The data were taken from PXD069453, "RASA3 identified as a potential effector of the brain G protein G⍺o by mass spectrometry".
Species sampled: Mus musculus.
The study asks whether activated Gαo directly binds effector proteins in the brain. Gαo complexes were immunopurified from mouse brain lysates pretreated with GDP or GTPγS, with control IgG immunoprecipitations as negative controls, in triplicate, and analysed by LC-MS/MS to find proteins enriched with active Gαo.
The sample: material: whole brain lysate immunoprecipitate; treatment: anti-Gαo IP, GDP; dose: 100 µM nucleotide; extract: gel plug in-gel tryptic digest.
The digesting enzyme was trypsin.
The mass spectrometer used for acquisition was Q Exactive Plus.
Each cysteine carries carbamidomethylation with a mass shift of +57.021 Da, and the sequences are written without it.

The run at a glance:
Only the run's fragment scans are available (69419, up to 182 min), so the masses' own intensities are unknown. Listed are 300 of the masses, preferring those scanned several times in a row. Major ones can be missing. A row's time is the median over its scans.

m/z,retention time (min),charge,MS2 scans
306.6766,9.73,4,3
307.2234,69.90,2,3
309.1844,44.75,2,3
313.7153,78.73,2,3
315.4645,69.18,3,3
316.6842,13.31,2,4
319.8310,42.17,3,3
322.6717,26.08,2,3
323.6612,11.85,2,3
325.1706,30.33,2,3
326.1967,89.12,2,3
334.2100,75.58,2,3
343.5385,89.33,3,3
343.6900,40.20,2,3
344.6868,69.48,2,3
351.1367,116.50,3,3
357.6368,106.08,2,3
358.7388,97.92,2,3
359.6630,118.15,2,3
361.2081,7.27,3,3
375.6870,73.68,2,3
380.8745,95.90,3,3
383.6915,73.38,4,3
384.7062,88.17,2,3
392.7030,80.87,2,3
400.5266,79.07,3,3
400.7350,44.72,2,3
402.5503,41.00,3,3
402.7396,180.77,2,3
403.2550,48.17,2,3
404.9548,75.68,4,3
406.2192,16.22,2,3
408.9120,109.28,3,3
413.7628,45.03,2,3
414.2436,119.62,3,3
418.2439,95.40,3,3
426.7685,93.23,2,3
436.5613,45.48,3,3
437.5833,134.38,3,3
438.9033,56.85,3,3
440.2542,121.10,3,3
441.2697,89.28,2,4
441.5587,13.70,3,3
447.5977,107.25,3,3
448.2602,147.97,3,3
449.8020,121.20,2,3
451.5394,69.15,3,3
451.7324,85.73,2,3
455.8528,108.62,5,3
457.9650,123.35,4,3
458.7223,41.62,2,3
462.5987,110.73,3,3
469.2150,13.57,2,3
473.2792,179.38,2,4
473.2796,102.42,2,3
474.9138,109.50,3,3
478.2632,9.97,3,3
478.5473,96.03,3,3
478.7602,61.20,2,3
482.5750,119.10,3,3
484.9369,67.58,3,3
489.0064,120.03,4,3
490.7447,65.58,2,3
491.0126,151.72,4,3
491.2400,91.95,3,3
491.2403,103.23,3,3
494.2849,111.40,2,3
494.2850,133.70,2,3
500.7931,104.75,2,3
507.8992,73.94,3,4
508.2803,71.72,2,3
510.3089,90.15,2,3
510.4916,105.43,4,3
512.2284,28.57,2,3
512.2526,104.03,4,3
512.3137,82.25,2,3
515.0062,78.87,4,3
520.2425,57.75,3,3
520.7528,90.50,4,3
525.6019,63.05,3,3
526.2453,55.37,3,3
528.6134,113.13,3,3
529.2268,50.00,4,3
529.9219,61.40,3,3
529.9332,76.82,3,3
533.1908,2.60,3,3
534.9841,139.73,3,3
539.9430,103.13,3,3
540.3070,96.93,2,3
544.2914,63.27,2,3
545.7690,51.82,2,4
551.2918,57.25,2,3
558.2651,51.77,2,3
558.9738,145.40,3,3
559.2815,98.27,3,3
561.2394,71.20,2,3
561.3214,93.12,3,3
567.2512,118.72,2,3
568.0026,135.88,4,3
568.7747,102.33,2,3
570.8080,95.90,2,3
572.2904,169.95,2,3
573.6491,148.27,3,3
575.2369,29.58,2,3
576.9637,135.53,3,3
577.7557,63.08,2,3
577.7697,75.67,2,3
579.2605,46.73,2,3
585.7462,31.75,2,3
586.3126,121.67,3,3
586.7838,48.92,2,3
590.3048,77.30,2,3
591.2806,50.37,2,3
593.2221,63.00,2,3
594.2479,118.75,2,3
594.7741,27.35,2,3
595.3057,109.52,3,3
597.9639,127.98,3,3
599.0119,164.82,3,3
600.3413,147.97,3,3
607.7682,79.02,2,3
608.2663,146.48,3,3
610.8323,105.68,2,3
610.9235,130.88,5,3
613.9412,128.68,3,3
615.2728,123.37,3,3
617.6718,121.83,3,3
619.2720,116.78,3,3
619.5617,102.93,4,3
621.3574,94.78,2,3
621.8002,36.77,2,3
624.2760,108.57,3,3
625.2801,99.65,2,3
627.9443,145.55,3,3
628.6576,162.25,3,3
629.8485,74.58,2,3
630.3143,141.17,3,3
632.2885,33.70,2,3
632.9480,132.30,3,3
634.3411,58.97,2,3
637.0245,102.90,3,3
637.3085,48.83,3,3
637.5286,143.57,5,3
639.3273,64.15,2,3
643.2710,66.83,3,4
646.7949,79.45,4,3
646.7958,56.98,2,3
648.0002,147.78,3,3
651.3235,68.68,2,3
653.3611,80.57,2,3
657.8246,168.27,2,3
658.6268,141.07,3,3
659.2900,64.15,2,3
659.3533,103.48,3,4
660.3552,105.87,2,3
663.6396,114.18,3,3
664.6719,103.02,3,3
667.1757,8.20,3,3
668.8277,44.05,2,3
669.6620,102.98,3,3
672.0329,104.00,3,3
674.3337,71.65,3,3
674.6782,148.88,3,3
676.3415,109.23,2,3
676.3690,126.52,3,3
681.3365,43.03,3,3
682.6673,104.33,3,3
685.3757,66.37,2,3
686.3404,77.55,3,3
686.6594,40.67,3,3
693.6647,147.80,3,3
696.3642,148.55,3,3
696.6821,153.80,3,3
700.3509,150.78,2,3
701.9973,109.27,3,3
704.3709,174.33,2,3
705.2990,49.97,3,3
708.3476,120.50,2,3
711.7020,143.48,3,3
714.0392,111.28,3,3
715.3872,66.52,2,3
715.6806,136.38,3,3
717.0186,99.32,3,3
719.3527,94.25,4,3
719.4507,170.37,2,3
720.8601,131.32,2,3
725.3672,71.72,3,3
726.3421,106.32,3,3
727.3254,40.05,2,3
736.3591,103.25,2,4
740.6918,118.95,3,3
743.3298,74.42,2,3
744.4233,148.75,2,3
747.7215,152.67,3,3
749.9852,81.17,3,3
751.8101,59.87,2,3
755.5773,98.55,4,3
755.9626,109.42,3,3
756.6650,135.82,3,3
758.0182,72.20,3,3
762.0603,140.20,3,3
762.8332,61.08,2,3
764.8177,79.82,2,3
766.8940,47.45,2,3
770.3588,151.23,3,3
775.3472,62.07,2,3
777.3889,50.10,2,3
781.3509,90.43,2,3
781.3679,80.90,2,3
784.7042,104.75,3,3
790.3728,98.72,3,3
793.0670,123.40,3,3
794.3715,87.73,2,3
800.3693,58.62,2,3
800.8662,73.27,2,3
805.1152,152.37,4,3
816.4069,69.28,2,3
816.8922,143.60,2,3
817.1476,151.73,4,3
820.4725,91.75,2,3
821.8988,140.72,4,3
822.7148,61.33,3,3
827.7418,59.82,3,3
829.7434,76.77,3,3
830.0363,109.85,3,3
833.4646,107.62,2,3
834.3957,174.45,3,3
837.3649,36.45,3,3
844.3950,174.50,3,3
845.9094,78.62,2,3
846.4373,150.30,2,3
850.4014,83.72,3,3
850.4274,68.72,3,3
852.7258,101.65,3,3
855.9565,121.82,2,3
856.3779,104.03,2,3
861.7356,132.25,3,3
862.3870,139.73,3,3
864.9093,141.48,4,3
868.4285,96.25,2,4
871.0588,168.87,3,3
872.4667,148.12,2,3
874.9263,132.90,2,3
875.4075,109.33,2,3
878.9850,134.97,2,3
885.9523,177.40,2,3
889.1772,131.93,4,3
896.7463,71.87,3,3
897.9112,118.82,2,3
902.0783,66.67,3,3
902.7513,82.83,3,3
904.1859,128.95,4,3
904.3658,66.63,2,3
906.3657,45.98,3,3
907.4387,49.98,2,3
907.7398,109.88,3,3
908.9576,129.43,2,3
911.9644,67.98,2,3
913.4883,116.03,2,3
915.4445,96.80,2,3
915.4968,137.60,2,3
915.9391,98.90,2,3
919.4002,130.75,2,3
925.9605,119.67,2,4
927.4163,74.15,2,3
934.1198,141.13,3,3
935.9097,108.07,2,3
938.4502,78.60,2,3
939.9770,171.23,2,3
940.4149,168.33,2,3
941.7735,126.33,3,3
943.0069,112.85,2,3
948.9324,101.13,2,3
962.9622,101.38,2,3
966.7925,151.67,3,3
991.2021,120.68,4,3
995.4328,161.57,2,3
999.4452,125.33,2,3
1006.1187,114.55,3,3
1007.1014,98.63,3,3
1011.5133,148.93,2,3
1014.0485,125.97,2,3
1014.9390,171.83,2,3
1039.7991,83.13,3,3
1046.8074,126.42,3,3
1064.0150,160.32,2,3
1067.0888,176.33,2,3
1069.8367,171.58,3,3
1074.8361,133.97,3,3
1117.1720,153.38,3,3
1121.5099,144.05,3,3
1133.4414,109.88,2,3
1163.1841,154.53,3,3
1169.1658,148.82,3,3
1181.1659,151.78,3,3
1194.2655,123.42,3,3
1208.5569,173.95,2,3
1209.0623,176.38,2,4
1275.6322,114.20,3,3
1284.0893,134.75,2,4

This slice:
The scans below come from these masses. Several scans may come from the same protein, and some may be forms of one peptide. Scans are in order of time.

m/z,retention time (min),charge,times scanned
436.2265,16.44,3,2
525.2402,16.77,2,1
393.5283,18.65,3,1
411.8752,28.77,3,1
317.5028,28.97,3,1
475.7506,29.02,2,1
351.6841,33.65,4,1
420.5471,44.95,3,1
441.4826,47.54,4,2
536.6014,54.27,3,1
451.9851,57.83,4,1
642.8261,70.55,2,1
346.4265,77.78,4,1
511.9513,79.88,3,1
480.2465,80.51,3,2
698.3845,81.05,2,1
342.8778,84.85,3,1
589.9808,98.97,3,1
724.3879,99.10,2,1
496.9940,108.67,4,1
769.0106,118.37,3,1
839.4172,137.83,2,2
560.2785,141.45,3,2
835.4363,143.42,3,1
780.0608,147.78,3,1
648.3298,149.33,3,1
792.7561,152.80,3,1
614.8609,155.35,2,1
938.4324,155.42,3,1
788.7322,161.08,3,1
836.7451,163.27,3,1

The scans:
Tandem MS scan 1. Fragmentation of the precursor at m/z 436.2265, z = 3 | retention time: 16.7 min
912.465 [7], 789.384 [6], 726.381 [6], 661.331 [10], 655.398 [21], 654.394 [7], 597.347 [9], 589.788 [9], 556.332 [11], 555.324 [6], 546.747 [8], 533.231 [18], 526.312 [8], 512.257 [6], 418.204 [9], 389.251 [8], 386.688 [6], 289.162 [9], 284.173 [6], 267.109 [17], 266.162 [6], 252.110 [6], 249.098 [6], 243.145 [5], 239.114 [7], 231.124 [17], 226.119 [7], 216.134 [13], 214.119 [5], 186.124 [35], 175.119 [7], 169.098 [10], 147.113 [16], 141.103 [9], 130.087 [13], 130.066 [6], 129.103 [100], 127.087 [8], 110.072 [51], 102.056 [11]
Peptide: KHEWEAHNKK
Conf.: 99%
From: Spectrin beta chain, non-erythrocytic 1 (Sptbn1, Q62261)
Peak assignments:
102.056	imm(E)
110.072	imm(H)
129.103	y1-H2O
130.087	y1-NH3
147.113	y1
266.162	b2
389.251	y3
512.257	y8-H2O++
526.312	y4
589.788	y9++
597.347	y5
726.381	y6
912.465	y7

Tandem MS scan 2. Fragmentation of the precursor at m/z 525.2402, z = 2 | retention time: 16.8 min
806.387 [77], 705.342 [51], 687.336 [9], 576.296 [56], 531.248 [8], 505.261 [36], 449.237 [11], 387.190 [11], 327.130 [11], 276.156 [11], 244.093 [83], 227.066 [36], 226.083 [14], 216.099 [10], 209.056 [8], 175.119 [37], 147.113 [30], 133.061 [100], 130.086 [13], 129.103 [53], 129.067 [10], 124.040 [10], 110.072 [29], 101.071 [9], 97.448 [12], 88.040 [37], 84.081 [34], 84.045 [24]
Peptide: DQTEATQEK
Conf.: 99%
From: Oxysterol-binding protein-related protein 8 (Osbpl8, B9EJ86)
Peak assignments:
84.045	imm(E-H2O)
84.081	imm(K-NH3)
88.040	a1
101.071	imm(Q)
129.103	y1-H2O
130.086	y1-NH3
147.113	y1
216.099	a2
226.083	b2-H2O
227.066	b2-NH3
244.093	b2
276.156	y2
327.130	b3-H2O
387.190	y3-NH3
505.261	y4
576.296	y5
687.336	y6-H2O
705.342	y6
806.387	y7

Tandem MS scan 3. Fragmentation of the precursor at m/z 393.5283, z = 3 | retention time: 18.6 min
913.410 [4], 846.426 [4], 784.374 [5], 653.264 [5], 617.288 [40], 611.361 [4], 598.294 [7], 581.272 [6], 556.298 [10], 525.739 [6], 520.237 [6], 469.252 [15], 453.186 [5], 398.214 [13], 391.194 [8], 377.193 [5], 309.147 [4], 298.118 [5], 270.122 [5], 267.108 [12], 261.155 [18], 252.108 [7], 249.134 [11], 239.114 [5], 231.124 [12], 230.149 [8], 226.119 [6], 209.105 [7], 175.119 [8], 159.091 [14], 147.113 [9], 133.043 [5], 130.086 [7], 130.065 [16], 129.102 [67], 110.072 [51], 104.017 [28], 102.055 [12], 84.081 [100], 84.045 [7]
Against scan 1, the neutral mass is about 128.09 Da lighter. Recurring here: that scan's y1. Shifted by that mass: that scan's y3 to 261.155 (y2 here), y4 to 398.214 (y3 here), y5 to 469.252 (y4 here), y6 to 598.294 (y5 here), y7 to 784.374 (y6 here).
Peptide: KHEWEAHNK
Conf.: 99%
From: Spectrin beta chain, non-erythrocytic 1 (Sptbn1, Q62261)
Peak assignments:
84.045	imm(E-H2O)
84.081	imm(K-NH3)
102.055	imm(E)
110.072	imm(H)
129.102	y1-H2O
130.086	y1-NH3
147.113	y1
159.091	imm(W)
249.134	b2-NH3
261.155	y2
377.193	b3-H2O
398.214	y3
453.186	internal HEW
469.252	y4
525.739	y8++
598.294	y5
784.374	y6
913.410	y7

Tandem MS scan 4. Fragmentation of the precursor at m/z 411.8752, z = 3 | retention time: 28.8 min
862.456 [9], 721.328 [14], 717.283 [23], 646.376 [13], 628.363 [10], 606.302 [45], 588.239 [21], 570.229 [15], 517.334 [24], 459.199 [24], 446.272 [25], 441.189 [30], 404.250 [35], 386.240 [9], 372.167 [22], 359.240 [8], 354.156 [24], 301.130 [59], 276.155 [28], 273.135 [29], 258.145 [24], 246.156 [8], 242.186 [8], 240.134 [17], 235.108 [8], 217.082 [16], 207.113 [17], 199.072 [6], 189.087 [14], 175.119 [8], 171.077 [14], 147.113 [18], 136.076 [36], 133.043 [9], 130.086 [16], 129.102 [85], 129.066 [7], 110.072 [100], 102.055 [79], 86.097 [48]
Peptide: HYASEEIKEK
Conf.: 99%
From: Spectrin beta chain, non-erythrocytic 1 (Sptbn1, Q62261)
Peak assignments:
86.097	imm(L/I)
102.055	imm(E)
110.072	imm(H)
129.102	y1-H2O
130.086	y1-NH3
136.076	imm(Y)
147.113	y1
189.087	internal SE-CO
199.072	internal SE-H2O
207.113	internal YA-CO
217.082	internal SE
235.108	internal YA
242.186	internal IK
258.145	y2-H2O
273.135	a2
276.155	y2
301.130	b2
354.156	b3-H2O
372.167	b3
386.240	y3-H2O
404.250	y3
441.189	b4-H2O
459.199	b4
517.334	y4
570.229	b5-H2O
588.239	b5
628.363	y5-H2O
646.376	y5
717.283	b6
862.456	y7

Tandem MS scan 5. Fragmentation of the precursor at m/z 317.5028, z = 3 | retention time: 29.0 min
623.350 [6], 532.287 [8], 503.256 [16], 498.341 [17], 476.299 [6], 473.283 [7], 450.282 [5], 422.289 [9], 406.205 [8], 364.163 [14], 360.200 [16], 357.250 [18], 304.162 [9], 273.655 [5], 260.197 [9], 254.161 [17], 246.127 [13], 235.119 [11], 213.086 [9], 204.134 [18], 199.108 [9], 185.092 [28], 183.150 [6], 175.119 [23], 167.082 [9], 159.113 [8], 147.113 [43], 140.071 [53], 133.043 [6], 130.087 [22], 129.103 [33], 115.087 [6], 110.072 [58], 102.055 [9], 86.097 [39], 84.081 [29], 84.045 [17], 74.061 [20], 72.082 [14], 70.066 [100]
Peptide: ETPEHPLK
Conf.: 99%
From: Cell cycle and apoptosis regulator protein 2 (Ccar2, Q8VDP4)
Peak assignments:
70.066	imm(P)
74.061	y1++
84.045	imm(E-H2O)
84.081	imm(K-NH3)
86.097	imm(L/I)
102.055	a1
110.072	imm(H)
129.103	y1-H2O
130.087	y1-NH3
147.113	y1
199.108	internal TP
213.086	b2-H2O
235.119	internal HP
260.197	y2
357.250	y3
364.163	internal PEH
476.299	y4-H2O
623.350	y5

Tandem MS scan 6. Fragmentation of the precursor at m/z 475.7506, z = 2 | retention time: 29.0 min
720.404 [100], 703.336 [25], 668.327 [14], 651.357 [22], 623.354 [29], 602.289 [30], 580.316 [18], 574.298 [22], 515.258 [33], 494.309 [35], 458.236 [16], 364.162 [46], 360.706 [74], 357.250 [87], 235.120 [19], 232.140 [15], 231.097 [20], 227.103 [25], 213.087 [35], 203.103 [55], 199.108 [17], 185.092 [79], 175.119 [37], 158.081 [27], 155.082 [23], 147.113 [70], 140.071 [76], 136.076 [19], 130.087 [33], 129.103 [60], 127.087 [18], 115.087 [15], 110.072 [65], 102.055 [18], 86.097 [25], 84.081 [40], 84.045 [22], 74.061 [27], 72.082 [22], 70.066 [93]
The same neutral mass as scan 5, at another charge and at about the same time. Recurring here: scan 5's y1, y3 and y5.
Peptide: ETPEHPLK
Conf.: 99%
From: Cell cycle and apoptosis regulator protein 2 (Ccar2, Q8VDP4)
Peak assignments:
70.066	imm(P)
74.061	imm(T)
84.045	imm(E-H2O)
84.081	imm(K-NH3)
86.097	imm(L/I)
102.055	a1
110.072	imm(H)
129.103	y1-H2O
130.087	y1-NH3
147.113	y1
199.108	internal TP
203.103	a2
213.087	b2-H2O
227.103	internal PE
231.097	b2
235.120	internal HP
357.250	y3
360.706	y6++
364.162	internal PEH
494.309	y4
574.298	internal PEHPL
623.354	y5
720.404	y6

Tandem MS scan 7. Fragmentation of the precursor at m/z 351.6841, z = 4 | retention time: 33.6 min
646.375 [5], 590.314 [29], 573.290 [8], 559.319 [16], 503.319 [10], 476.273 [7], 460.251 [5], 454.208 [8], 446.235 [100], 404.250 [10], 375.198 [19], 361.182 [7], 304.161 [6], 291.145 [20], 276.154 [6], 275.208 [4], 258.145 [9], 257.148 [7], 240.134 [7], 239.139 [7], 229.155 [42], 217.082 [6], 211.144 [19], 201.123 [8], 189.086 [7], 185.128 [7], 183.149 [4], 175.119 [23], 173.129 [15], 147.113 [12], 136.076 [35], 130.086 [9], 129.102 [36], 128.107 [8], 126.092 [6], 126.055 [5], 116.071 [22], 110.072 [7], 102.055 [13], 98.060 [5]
Peptide: [+42.0106]-KHYASEEIKEK
Conf.: 35%
From: Spectrin beta chain, non-erythrocytic 1 (Sptbn1, Q62261), if the peptide is right
Peak assignments:
102.055	imm(E)
110.072	imm(H)
129.102	y1-H2O
130.086	y1-NH3
136.076	imm(Y)
147.113	y1
258.145	y2-H2O
276.154	y2
291.145	b2-NH3
404.250	y3
454.208	b3-NH3
646.375	y5

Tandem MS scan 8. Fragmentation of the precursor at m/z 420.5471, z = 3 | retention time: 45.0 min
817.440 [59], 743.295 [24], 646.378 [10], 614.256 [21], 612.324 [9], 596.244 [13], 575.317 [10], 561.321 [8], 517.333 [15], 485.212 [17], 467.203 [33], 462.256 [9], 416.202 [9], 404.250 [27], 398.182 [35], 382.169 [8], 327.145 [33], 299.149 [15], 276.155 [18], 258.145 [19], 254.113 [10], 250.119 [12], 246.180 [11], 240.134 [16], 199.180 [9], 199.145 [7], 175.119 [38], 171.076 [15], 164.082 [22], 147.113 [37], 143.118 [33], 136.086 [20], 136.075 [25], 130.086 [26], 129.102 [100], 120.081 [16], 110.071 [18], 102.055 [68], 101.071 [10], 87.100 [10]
Against scan 4, this peptide measures about 26.02 Da heavier. Shared peaks include that scan's y1, y2, y3, y4 and y5. Shifted by that mass: scan 4's b2 to 327.145, b3 to 398.182, b4 to 485.212, b5 to 614.256, b6 to 743.295.
Peptide: [+26.0157]-HYASEEIKEK
Conf.: 90%
From: Spectrin beta chain, non-erythrocytic 1 (Sptbn1, Q62261)
Peak assignments:
102.055	imm(E)
110.071	imm(H)
129.102	y1-H2O
130.086	y1-NH3
136.075	imm(Y)
136.086	a1
147.113	y1
164.082	b1
258.145	y2-H2O
276.155	y2
299.149	a2
327.145	b2
398.182	b3
404.250	y3
467.203	b4-H2O
485.212	b4
517.333	y4
596.244	b5-H2O
614.256	b5
646.378	y5
743.295	b6

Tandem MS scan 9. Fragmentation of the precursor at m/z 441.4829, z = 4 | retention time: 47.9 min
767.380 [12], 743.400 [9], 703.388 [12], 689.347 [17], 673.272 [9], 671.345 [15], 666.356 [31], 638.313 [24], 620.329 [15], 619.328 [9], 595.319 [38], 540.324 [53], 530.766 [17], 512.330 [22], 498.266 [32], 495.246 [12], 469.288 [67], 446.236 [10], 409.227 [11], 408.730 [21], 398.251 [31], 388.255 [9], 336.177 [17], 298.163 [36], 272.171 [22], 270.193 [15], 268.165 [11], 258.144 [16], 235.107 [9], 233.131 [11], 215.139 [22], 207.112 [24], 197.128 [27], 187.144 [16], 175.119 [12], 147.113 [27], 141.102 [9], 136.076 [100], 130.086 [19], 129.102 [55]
Peptide: LQAAYAGDKADDIQKR
Conf.: 45%
Alternatives: CLSSLKEERVQASQK (prob. 10%)
From: Spectrin beta chain, non-erythrocytic 1 (Sptbn1, Q62261), if the peptide is right
Peak assignments under the best match:
136.076	imm(Y)
175.119	y1
495.246	b10++

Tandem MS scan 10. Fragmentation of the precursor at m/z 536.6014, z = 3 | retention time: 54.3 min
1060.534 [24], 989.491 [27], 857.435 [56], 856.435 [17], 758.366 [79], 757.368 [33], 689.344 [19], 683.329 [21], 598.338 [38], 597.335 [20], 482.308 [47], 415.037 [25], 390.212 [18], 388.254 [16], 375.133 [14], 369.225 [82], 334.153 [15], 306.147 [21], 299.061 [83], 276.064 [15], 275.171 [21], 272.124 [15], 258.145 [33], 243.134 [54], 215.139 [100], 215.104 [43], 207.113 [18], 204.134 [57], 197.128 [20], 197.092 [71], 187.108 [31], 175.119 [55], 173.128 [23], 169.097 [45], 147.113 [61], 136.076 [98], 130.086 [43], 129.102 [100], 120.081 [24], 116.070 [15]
Peptide: LQ[+0.9840]AAYAGDKADDIQK
Conf.: 98%
From: Spectrin beta chain, non-erythrocytic 1 (Sptbn1, Q62261)
Peak assignments:
129.102	y1-H2O
130.086	y1-NH3
136.076	imm(Y)
147.113	y1
215.139	a2
243.134	b2
258.145	y2-NH3
272.124	internal Q[+0.9840]AA
275.171	y2
388.254	y3
683.329	y13++
689.344	y6
989.491	y9
1060.534	y10

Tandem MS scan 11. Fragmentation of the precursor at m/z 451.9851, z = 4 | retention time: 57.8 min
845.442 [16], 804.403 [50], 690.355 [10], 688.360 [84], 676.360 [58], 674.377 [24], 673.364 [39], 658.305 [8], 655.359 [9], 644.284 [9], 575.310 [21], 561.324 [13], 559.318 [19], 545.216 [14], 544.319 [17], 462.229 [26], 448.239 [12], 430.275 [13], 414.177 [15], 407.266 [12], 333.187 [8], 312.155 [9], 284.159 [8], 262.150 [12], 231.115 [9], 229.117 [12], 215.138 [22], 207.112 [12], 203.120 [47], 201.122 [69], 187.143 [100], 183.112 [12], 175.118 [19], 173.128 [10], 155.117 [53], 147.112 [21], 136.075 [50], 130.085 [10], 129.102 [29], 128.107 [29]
Peptide: no confident match

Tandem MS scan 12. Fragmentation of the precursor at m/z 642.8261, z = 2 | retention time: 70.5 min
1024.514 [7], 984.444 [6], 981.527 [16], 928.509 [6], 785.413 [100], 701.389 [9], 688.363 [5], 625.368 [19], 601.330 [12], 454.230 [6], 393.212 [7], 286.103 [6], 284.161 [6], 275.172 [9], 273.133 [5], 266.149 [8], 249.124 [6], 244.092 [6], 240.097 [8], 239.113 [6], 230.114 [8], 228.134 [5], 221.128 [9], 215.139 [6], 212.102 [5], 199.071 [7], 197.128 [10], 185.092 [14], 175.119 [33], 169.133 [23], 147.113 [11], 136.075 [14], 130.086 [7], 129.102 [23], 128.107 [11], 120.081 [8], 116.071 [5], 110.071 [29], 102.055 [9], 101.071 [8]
Peptide: ESSPVPSPTLDR
Conf.: 90%
From: Spectrin beta chain, non-erythrocytic 1 (Sptbn1, Q62261)
Peak assignments:
102.055	a1
175.119	y1
199.071	b2-H2O
266.149	internal SPV-H2O
284.161	internal SPV
286.103	b3-H2O
393.212	y7++
601.330	y5
688.363	y6
785.413	y7
981.527	y9

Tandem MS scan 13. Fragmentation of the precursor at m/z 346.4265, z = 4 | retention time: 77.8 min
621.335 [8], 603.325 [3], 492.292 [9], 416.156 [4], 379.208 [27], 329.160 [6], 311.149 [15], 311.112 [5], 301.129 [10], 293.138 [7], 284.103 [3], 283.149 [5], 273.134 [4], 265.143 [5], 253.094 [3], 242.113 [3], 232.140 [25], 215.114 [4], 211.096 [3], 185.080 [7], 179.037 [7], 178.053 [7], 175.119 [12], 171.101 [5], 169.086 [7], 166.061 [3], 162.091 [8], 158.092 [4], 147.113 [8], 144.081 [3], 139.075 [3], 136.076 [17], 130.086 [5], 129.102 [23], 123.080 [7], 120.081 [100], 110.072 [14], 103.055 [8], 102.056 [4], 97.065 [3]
Peptide: FYHDAKEIFGR
Conf.: 99%
From: Spectrin beta chain, non-erythrocytic 1 (Sptbn1, Q62261)
Peak assignments:
102.056	imm(E)
110.072	imm(H)
120.081	imm(F)
136.076	imm(Y)
158.092	y1-NH3
175.119	y1
215.114	y2-NH3
232.140	y2
253.094	internal HD
273.134	internal YH-CO
301.129	internal YH
379.208	y3
416.156	internal YHD
492.292	y4
603.325	y5-H2O
621.335	y5

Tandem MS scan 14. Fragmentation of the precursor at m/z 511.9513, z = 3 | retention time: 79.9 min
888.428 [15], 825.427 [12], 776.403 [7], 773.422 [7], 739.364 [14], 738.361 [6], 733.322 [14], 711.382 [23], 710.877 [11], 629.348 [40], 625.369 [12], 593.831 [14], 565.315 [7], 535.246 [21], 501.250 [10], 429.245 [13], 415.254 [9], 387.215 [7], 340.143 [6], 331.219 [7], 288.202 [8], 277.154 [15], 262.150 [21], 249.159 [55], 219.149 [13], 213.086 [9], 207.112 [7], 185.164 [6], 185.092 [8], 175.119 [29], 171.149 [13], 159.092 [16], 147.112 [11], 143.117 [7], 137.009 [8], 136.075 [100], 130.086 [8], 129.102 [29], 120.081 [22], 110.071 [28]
Peptide: LYAGLKDLAEERR
Conf.: 99%
From: Spectrin beta chain, non-erythrocytic 1 (Sptbn1, Q62261)
Peak assignments:
136.075	imm(Y)
175.119	y1
249.159	a2
277.154	b2
331.219	y2
387.215	y6++
429.245	b8-NH3++
565.315	y9++
593.831	y10++
629.348	y11++
710.877	y12++
773.422	y6

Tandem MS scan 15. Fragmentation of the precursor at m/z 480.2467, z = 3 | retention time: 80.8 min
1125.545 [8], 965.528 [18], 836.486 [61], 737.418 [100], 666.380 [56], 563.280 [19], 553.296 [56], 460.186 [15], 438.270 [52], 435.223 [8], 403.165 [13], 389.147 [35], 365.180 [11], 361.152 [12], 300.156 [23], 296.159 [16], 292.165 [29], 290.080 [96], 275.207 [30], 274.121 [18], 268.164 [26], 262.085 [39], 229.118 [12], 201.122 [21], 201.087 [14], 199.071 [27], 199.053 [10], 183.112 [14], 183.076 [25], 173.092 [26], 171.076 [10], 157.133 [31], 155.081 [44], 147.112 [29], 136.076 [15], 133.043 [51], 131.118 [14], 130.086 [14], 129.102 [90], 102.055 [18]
Peptide: EAICEVALDYKK
Conf.: 99%
From: Spectrin beta chain, non-erythrocytic 1 (Sptbn1, Q62261)
Peak assignments:
102.055	a1
129.102	y1-H2O
130.086	y1-NH3
133.043	imm(C(cam))
136.076	imm(Y)
147.112	y1
173.092	a2
183.076	b2-H2O
201.087	b2
201.122	internal EV-CO
229.118	internal EV
262.085	internal CE-CO
274.121	internal IC
275.207	y2
290.080	internal CE
292.165	internal YK
296.159	b3-H2O
300.156	internal EVA
389.147	internal CEV
403.165	internal ICE
438.270	y3
460.186	internal CEVA
553.296	y4
563.280	y9++
666.380	y5
737.418	y6
836.486	y7
965.528	y8

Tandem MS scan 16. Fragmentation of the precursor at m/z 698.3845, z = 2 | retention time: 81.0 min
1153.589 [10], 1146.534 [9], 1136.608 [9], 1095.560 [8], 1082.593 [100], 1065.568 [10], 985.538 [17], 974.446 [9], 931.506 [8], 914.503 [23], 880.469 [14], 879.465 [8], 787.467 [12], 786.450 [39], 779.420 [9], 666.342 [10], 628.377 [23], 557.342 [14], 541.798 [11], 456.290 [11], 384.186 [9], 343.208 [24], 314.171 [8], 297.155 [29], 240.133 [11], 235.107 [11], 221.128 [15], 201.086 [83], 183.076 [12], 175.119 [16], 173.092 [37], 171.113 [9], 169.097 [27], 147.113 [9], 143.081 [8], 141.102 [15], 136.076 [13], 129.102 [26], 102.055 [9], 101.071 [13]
Peptide: [+42.0106]-SALPAQSAATLPAR
Conf.: 85%
From: Spectrin beta chain, non-erythrocytic 1 (Sptbn1, Q62261)
Peak assignments:
101.071	imm(Q)
102.055	a1
141.102	internal PA-CO
143.081	internal AA
169.097	internal PA
173.092	a2
175.119	y1
183.076	b2-H2O
201.086	b2
297.155	internal PAQ
314.171	b3
343.208	y3
384.186	internal PAQS
456.290	y4
541.798	y11++
557.342	y5
628.377	y6
786.450	y8
914.503	y9
985.538	y10
1065.568	y11-NH3
1082.593	y11

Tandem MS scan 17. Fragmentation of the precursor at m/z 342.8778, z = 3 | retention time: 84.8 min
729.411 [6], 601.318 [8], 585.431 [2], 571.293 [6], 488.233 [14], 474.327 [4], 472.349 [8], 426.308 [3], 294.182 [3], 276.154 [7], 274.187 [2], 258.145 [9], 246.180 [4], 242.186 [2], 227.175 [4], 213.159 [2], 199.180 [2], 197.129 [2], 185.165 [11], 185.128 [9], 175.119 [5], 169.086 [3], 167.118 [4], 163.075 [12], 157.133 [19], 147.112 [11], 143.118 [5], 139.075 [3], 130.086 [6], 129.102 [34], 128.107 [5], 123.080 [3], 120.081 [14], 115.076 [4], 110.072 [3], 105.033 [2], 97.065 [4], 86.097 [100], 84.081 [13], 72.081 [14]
Peptide: LAIKLPDEK
Conf.: 99%
From: ATP-dependent 6-phosphofructokinase, platelet type (Pfkp, Q9WUA3)
Peak assignments:
84.081	imm(K-NH3)
86.097	imm(L/I)
129.102	y1-H2O
130.086	y1-NH3
147.112	y1
157.133	a2
167.118	b2-H2O
185.128	b2
242.186	internal IK
258.145	y2-H2O
276.154	y2
426.308	b4
488.233	y4
601.318	y5
729.411	y6

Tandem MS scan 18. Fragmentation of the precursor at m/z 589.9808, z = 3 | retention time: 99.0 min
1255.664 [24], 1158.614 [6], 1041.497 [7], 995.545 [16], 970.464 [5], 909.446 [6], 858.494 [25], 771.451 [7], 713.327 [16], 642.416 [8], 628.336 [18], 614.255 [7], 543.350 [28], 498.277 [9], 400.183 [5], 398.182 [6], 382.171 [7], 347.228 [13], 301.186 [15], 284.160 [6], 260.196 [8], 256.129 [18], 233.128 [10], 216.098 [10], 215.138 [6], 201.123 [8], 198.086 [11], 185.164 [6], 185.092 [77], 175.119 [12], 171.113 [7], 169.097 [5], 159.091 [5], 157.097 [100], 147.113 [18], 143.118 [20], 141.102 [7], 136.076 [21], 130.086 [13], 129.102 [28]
Peptide: [+26.0157]-SAASGIPYHSEVPVSLK
Conf.: 85%
From: Spectrin beta chain, non-erythrocytic 1 (Sptbn1, Q62261)
Peak assignments:
129.102	y1-H2O
130.086	y1-NH3
136.076	imm(Y)
143.118	internal GI-CO
147.113	y1
157.097	a2
171.113	internal GI
185.092	b2
198.086	internal ASG-H2O
201.123	internal SL
215.138	y4-NH3++
216.098	internal ASG
256.129	b3
260.196	y2
284.160	internal PVS
347.228	y3
382.171	b5-H2O
398.182	internal PYH
400.183	b5
498.277	y9++
543.350	y5
614.255	internal PYHSE
628.336	y11++
642.416	y6
713.327	internal PYHSEV
858.494	y8
995.545	y9
1158.614	y10
1255.664	y11

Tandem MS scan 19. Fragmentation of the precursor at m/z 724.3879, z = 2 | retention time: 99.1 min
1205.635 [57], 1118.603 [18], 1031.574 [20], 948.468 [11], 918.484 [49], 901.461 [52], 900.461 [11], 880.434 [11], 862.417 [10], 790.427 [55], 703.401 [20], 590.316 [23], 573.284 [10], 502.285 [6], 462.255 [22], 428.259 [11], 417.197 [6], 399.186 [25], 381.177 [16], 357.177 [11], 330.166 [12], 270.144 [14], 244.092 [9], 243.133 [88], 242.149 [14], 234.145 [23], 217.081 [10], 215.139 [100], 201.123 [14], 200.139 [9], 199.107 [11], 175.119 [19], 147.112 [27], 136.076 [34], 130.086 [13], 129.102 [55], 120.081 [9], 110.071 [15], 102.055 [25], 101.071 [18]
Peptide: IESSIQSLQDLSK
Conf.: 99%
From: Glutamate receptor ionotropic, delta-2 (Grid2, Q61625)
Peak assignments:
101.071	imm(Q)
102.055	imm(E)
129.102	y1-H2O
130.086	y1-NH3
147.112	y1
201.123	internal SI
215.139	a2
217.081	internal ES
234.145	y2
242.149	internal IQ
243.133	b2
244.092	internal QD
330.166	b3
357.177	internal LQD
399.186	b4-H2O
417.197	b4
462.255	y4
573.284	y5-NH3
590.316	y5
703.401	y6
790.427	y7
901.461	y8-NH3
918.484	y8
1031.574	y9
1118.603	y10
1205.635	y11

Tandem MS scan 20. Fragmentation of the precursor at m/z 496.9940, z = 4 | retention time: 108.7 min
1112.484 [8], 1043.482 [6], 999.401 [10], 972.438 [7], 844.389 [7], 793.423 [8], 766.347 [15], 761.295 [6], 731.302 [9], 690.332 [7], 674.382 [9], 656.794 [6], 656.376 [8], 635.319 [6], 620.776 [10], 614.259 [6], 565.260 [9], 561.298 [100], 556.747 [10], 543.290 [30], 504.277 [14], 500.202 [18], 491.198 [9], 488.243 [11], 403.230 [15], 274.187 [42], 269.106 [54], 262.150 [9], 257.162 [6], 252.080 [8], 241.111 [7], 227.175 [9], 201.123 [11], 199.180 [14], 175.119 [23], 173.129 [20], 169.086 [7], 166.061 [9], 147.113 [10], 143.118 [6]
Peptide: MHTTFEHDIQALGTQ[+0.9840]VR
Conf.: 99%
From: Spectrin beta chain, non-erythrocytic 1 (Sptbn1, Q62261)
Peak assignments:
175.119	y1
241.111	a2
257.162	y2-NH3
269.106	b2
274.187	y2
403.230	y3
491.198	b8-H2O++
500.202	b8++
504.277	y4
543.290	y5-H2O
556.747	b9++
561.298	y5
620.776	b10++
656.376	y6-H2O
674.382	y6
999.401	b8
1112.484	b9

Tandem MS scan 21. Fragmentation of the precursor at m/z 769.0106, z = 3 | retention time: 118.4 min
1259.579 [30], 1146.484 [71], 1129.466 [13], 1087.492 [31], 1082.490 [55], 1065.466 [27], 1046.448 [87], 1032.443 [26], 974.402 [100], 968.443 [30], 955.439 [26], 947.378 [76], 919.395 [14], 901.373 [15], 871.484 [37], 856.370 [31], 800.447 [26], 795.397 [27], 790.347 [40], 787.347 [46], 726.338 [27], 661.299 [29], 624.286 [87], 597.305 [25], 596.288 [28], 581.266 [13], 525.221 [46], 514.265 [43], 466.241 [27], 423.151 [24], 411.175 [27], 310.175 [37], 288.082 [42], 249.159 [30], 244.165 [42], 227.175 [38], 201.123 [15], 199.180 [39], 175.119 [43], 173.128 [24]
Peptide: SWHNVYCVINNQEM[+15.9949]GFYK
Conf.: 99%
From: Spectrin beta chain, non-erythrocytic 1 (Sptbn1, Q62261)
Peak assignments:
310.175	y2
411.175	b3
514.265	y4
525.221	b4
596.288	a5
597.305	y5-CH4SO
624.286	b5
661.299	y5
726.338	y6-CH4SO
787.347	b6
790.347	y6
901.373	y7-NH3
947.378	b7
968.443	y8-CH4SO
1032.443	y8
1046.448	b8
1082.490	y9-CH4SO
1129.466	y9-NH3
1146.484	y9
1259.579	y10

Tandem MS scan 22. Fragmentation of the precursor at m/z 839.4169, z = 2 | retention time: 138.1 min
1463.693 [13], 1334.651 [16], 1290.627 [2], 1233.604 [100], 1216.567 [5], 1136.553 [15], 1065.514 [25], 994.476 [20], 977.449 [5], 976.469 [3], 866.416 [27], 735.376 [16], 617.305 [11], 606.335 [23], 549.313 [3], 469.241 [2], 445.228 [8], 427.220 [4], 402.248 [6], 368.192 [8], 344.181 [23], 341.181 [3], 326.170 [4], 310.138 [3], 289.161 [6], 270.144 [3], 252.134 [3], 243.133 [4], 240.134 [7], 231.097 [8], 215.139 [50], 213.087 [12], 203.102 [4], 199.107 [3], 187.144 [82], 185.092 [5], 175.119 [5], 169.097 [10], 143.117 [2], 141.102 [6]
Peptide: TLETPAAQMEGFLNR
Conf.: 99%
From: Spectrin beta chain, non-erythrocytic 1 (Sptbn1, Q62261)
Peak assignments:
141.102	internal PA-CO
169.097	internal PA
175.119	y1
187.144	a2
199.107	internal TP
203.102	internal ET-CO
213.087	internal ET-H2O
215.139	b2
231.097	internal ET
240.134	internal PAA
243.133	internal LE
252.134	internal TPA-H2O
270.144	internal TPA
289.161	y2
326.170	b3-H2O
341.181	internal TPAA
344.181	b3
368.192	internal PAAQ
402.248	y3
427.220	b4-H2O
445.228	b4
549.313	y4
606.335	y5
617.305	y11++
735.376	y6
866.416	y7
976.469	y8-H2O
977.449	y8-NH3
994.476	y8
1065.514	y9
1136.553	y10
1216.567	y11-NH3
1233.604	y11
1334.651	y12
1463.693	y13

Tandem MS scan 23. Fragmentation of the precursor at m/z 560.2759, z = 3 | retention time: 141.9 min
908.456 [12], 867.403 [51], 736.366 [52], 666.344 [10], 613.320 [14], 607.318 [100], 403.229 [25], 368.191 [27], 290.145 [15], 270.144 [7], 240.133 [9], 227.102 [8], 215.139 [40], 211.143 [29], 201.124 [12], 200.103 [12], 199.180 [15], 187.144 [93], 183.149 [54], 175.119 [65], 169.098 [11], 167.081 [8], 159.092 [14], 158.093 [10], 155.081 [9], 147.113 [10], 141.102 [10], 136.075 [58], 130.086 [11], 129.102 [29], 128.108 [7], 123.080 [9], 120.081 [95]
Relative to scan 22, the neutral mass is about 0.99 Da heavier. Recurring here: that scan's b2 and y1. Moved by the same mass: scan 22's y2 to 290.145, y3 to 403.229, y5 to 607.318, y6 to 736.366, y7 to 867.403.
Peptide: TLETPAAQMEGFLN[+0.9840]R
Conf.: 99%
From: Spectrin beta chain, non-erythrocytic 1 (Sptbn1, Q62261)
Peak assignments:
120.081	imm(F)
141.102	internal PA-CO
158.093	y1-NH3
169.098	internal PA
175.119	y1
187.144	a2
200.103	internal AQ
215.139	b2
240.133	internal PAA
270.144	internal TPA
290.145	y2
368.191	internal PAAQ
403.229	y3
607.318	y5
613.320	b6
666.344	b7-H2O
736.366	y6
867.403	y7

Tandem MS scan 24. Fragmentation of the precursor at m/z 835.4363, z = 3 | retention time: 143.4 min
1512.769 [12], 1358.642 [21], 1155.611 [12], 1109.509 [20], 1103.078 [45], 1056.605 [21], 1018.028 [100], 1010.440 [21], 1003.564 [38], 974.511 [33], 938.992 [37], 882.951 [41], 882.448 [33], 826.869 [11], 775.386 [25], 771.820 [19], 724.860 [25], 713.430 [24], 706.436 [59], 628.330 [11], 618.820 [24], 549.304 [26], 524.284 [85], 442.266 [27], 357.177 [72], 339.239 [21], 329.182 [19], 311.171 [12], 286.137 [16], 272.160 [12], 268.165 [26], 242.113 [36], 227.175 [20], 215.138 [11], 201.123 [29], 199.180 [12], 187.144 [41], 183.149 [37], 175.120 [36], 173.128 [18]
Peptide: ADIGISALTITPDRENVVDFTTR
Conf.: 99%
From: Glutamate receptor ionotropic, delta-2 (Grid2, Q61625)
Peak assignments:
173.128	internal IS-CO
175.120	y1
187.144	internal LT-CO
201.123	internal IS
215.138	internal LT
272.160	a3
329.182	a4
357.177	b4
524.284	y4
618.820	y10++
628.330	b7
724.860	y12++
775.386	y13++
882.448	y15++
882.951	y15++ isotope
938.992	y16++
974.511	y17++
1018.028	y18++
1103.078	y20++

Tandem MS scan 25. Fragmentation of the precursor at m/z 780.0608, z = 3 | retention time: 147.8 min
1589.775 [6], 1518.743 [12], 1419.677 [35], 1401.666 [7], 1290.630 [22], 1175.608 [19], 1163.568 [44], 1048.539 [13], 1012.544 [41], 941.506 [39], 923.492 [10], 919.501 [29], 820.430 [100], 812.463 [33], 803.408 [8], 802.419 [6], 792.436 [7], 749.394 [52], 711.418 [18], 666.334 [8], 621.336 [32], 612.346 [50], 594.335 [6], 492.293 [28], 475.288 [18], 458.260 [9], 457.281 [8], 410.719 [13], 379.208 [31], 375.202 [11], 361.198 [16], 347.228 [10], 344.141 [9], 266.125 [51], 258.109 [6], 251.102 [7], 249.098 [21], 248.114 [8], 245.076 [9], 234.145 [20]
Peptide: HQILEQAVEDYAETVHQLSK
Conf.: 99%
From: Spectrin beta chain, non-erythrocytic 1 (Sptbn1, Q62261)
Peak assignments:
234.145	y2
245.076	internal ED
248.114	b2-H2O
249.098	b2-NH3
258.109	internal EQ
266.125	b2
347.228	y3
361.198	b3-H2O
375.202	b6++
379.208	b3
410.719	b7++
457.281	y4-H2O
458.260	y4-NH3
475.288	y4
492.293	b4
594.335	y5-H2O
612.346	y5
621.336	b5
711.418	y6
749.394	b6
792.436	a7
802.419	b7-H2O
803.408	b7-NH3
812.463	y7
820.430	b7
919.501	b8
923.492	y8-H2O
941.506	y8
1012.544	y9
1048.539	b9
1163.568	b10
1175.608	y10
1290.630	y11
1401.666	y12-H2O
1419.677	y12
1518.743	y13
1589.775	y14

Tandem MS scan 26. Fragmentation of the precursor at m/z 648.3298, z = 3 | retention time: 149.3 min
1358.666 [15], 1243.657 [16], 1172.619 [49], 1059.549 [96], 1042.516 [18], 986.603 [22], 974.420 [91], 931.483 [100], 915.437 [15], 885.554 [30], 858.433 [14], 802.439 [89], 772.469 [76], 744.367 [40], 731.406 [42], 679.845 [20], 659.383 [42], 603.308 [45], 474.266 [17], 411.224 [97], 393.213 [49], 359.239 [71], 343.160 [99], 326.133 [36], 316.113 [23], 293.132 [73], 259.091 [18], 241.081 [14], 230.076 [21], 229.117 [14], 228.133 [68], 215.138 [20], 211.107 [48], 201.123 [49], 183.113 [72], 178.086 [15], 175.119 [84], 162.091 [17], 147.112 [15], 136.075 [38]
Peptide: LNDLEDALQQ[+0.9840]AKEDLAR
Conf.: 98%
From: Keratin, type II cytoskeletal 1 (KRT1, P04264, Homo sapiens) (or a close relative), a common contaminant
Peak assignments:
175.119	y1
201.123	internal DL-CO
211.107	b2-NH3
228.133	b2
229.117	internal DL
230.076	internal ND
316.113	internal EDA
326.133	b3-NH3
343.160	b3
359.239	y3
393.213	y7-NH3++
474.266	y4
603.308	y5
679.845	y12++
731.406	y6
744.367	y13++
802.439	y7
858.433	y15++
915.437	y16++
931.483	y8
1042.516	y9-NH3
1059.549	y9
1172.619	y10
1243.657	y11

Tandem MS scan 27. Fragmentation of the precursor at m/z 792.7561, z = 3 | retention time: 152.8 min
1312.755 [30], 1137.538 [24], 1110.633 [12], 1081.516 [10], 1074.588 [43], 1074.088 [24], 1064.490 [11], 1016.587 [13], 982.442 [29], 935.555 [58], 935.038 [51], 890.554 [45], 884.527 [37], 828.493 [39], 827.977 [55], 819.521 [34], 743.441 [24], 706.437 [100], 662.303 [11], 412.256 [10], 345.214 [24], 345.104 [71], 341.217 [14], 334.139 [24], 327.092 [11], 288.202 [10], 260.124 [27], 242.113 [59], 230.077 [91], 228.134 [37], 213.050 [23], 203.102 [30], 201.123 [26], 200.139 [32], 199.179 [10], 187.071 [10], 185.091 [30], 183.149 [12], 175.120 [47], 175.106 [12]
Peptide: NDDYTLSVRPPVYLNEVILR
Conf.: 90%
From: Glutamate receptor ionotropic, delta-2 (Grid2, Q61625)
Peak assignments:
175.120	y1
213.050	b2-NH3
230.077	b2
288.202	y2
327.092	b3-H2O
345.104	b3
743.441	y6
827.977	y14++
884.527	y15++
935.038	y16++
1016.587	y17++
1064.490	b9
1074.088	y18++
1074.588	y18++ isotope
1312.755	y11

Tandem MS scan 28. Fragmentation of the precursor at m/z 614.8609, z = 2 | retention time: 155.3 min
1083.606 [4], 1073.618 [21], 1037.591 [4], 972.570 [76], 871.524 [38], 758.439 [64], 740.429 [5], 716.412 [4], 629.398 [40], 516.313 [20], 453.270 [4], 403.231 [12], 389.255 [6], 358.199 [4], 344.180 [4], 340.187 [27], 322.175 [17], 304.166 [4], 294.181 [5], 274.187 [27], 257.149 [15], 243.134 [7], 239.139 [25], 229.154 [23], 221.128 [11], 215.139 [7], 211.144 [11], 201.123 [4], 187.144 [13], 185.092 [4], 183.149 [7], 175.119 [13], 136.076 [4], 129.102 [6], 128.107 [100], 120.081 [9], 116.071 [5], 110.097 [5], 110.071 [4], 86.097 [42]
Peptide: [+42.0106]-LTTLELLEVR
Conf.: 85%
From: Spectrin beta chain, non-erythrocytic 1 (Sptbn1, Q62261)
Peak assignments:
86.097	imm(L/I)
128.107	a1
175.119	y1
187.144	internal TL-CO
215.139	internal TL
229.154	a2
239.139	b2-H2O
243.134	internal LE
257.149	b2
274.187	y2
340.187	b3-H2O
344.180	internal TLE
358.199	b3
403.231	y3
453.270	b4-H2O
516.313	y4
629.398	y5
740.429	y6-H2O
758.439	y6
871.524	y7
972.570	y8
1073.618	y9

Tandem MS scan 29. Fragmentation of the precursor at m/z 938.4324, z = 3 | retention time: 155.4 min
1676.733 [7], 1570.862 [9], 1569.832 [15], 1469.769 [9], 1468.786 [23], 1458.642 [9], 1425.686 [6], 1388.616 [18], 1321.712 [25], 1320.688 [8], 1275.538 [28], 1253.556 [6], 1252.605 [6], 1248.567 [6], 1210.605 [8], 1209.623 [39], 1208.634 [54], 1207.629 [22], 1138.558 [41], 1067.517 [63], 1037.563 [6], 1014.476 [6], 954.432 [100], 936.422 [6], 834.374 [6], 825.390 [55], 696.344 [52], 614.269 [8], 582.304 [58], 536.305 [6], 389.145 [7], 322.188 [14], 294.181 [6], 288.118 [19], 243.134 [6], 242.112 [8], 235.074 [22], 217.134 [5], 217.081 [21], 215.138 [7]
Peptide: LSDYYYHADFLSEAALEENPYFR
Conf.: 90%
From: Oxysterol-binding protein-related protein 8 (Osbpl8, B9EJ86)
Peak assignments:
215.138	internal LE-CO
217.081	internal SE
243.134	internal LE
288.118	internal SEA
322.188	y2
582.304	y4
696.344	y5
825.390	y6
936.422	y7-H2O
954.432	y7
1067.517	y8
1138.558	y9
1275.538	b10
1388.616	b11

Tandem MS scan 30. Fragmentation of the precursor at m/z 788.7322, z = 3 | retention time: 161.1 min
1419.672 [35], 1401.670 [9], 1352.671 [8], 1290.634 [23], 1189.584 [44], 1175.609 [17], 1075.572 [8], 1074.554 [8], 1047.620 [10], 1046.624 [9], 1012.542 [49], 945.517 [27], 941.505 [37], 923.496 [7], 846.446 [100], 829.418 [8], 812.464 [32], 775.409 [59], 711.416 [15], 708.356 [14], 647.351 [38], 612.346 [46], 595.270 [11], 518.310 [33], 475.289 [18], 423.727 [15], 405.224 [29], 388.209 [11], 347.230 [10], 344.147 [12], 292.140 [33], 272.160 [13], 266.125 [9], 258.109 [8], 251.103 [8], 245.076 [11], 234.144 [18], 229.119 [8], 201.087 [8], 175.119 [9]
Against scan 25, this peptide measures about 26.01 Da heavier. The peaks in common include that scan's y5, y6, y7, y8, y9, y10, y11 and y12. Moved by the same mass: that scan's b2 to 292.140, b3 to 405.224, b4 to 518.310, b5 to 647.351, b6 to 775.409.
Peptide: [+26.0157]-HQILEQAVEDYAETVHQLSK
Conf.: 85%
From: Spectrin beta chain, non-erythrocytic 1 (Sptbn1, Q62261)
Peak assignments:
201.087	internal AE
229.119	internal VE
234.144	y2
245.076	internal ED
258.109	internal EQ
266.125	internal HQ
292.140	b2
344.147	internal VED
347.230	y3
388.209	b6++
405.224	b3
423.727	b7++
475.289	y4
518.310	b4
612.346	y5
647.351	b5
711.416	y6
775.409	b6
812.464	y7
829.418	b7-NH3
846.446	b7
923.496	y8-H2O
941.505	y8
945.517	b8
1012.542	y9
1074.554	b9
1175.609	y10
1189.584	b10
1290.634	y11
1401.670	y12-H2O
1419.672	y12

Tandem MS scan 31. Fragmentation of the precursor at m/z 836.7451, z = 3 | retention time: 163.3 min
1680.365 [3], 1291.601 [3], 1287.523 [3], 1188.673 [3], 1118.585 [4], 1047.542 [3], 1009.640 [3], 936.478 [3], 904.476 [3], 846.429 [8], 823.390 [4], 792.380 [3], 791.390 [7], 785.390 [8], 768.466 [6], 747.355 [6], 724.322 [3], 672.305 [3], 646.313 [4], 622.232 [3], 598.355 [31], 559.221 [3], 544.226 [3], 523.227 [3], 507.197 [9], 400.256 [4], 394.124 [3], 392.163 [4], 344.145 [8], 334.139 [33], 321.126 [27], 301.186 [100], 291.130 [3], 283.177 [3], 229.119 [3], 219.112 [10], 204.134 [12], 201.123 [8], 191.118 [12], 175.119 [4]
Peptide: [+42.0106]-MFADLDYDIEEDKLGIPTVPGK
Conf.: 90%
From: PRKCA-binding protein (Pick1, Q62083)
Peak assignments:
191.118	internal FA-CO
201.123	internal TV
204.134	y2
219.112	internal FA
229.119	internal DL
283.177	y3-H2O
301.186	y3
321.126	b2
334.139	internal FAD
344.145	internal DLD
392.163	b3
394.124	internal DYD
400.256	y4
598.355	y6
768.466	y8
1009.640	y10

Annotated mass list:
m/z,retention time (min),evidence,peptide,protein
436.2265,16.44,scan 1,KHEWEAHNKK,Sptbn1
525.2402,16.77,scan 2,DQTEATQEK,Osbpl8
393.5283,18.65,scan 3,KHEWEAHNK,Sptbn1
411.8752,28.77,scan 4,HYASEEIKEK,Sptbn1
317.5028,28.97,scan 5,ETPEHPLK,Ccar2
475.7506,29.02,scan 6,ETPEHPLK,Ccar2
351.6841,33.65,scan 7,[+42.0106]-KHYASEEIKEK (only a guess),"Sptbn1, if the peptide is right"
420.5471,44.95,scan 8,[+26.0157]-HYASEEIKEK,Sptbn1
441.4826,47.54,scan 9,LQAAYAGDKADDIQKR (only a guess),"Sptbn1, if the peptide is right"
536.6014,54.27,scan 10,LQ[+0.9840]AAYAGDKADDIQK,Sptbn1
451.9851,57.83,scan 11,unknown,-
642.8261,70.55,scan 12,ESSPVPSPTLDR,Sptbn1
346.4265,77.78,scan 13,FYHDAKEIFGR,Sptbn1
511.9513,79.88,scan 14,LYAGLKDLAEERR,Sptbn1
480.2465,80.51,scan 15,EAICEVALDYKK,Sptbn1
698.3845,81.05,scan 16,[+42.0106]-SALPAQSAATLPAR,Sptbn1
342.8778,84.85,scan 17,LAIKLPDEK,Pfkp
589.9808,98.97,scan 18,[+26.0157]-SAASGIPYHSEVPVSLK,Sptbn1
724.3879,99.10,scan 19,IESSIQSLQDLSK,Grid2
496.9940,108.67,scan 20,MHTTFEHDIQALGTQ[+0.9840]VR,Sptbn1
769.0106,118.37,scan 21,SWHNVYCVINNQEM[+15.9949]GFYK,Sptbn1
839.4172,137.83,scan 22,TLETPAAQMEGFLNR,Sptbn1
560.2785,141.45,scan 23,TLETPAAQMEGFLN[+0.9840]R,Sptbn1
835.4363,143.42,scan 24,ADIGISALTITPDRENVVDFTTR,Grid2
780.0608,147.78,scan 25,HQILEQAVEDYAETVHQLSK,Sptbn1
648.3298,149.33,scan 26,LNDLEDALQQ[+0.9840]AKEDLAR,"KRT1 of Homo sapiens (or a close relative), a contaminant"
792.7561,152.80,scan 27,NDDYTLSVRPPVYLNEVILR,Grid2
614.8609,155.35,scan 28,[+42.0106]-LTTLELLEVR,Sptbn1
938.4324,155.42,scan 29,LSDYYYHADFLSEAALEENPYFR,Osbpl8
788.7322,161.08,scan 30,[+26.0157]-HQILEQAVEDYAETVHQLSK,Sptbn1
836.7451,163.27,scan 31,[+42.0106]-MFADLDYDIEEDKLGIPTVPGK,Pick1

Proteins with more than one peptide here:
- Scans 1, 3, 4, 8, 10, 12, 13, 14, 15, 16, 18, 20, 21, 22, 23, 25, 28 and 30: 15 peptides of Spectrin beta chain, non-erythrocytic 1 (Sptbn1, Q62261). These scans cover residues 1634-1653, 1679-1691, 1810-1820, 1845-1861, 1870-1884, 1982-1991, 2079-2088, 2162-2173, 2177-2215, 2220-2237 and 2241-2269 of its 2363 residues. Scans 7 and 9 may belong here too.
- Scans 2 and 29: 2 peptides of Oxysterol-binding protein-related protein 8 (Osbpl8, B9EJ86). These scans cover residues 439-461 and 698-706 of its 889 residues.
- Scans 19, 24 and 27: 3 peptides of Glutamate receptor ionotropic, delta-2 (Grid2, Q61625). These scans cover residues 139-158, 517-539 and 661-673 of its 1007 residues.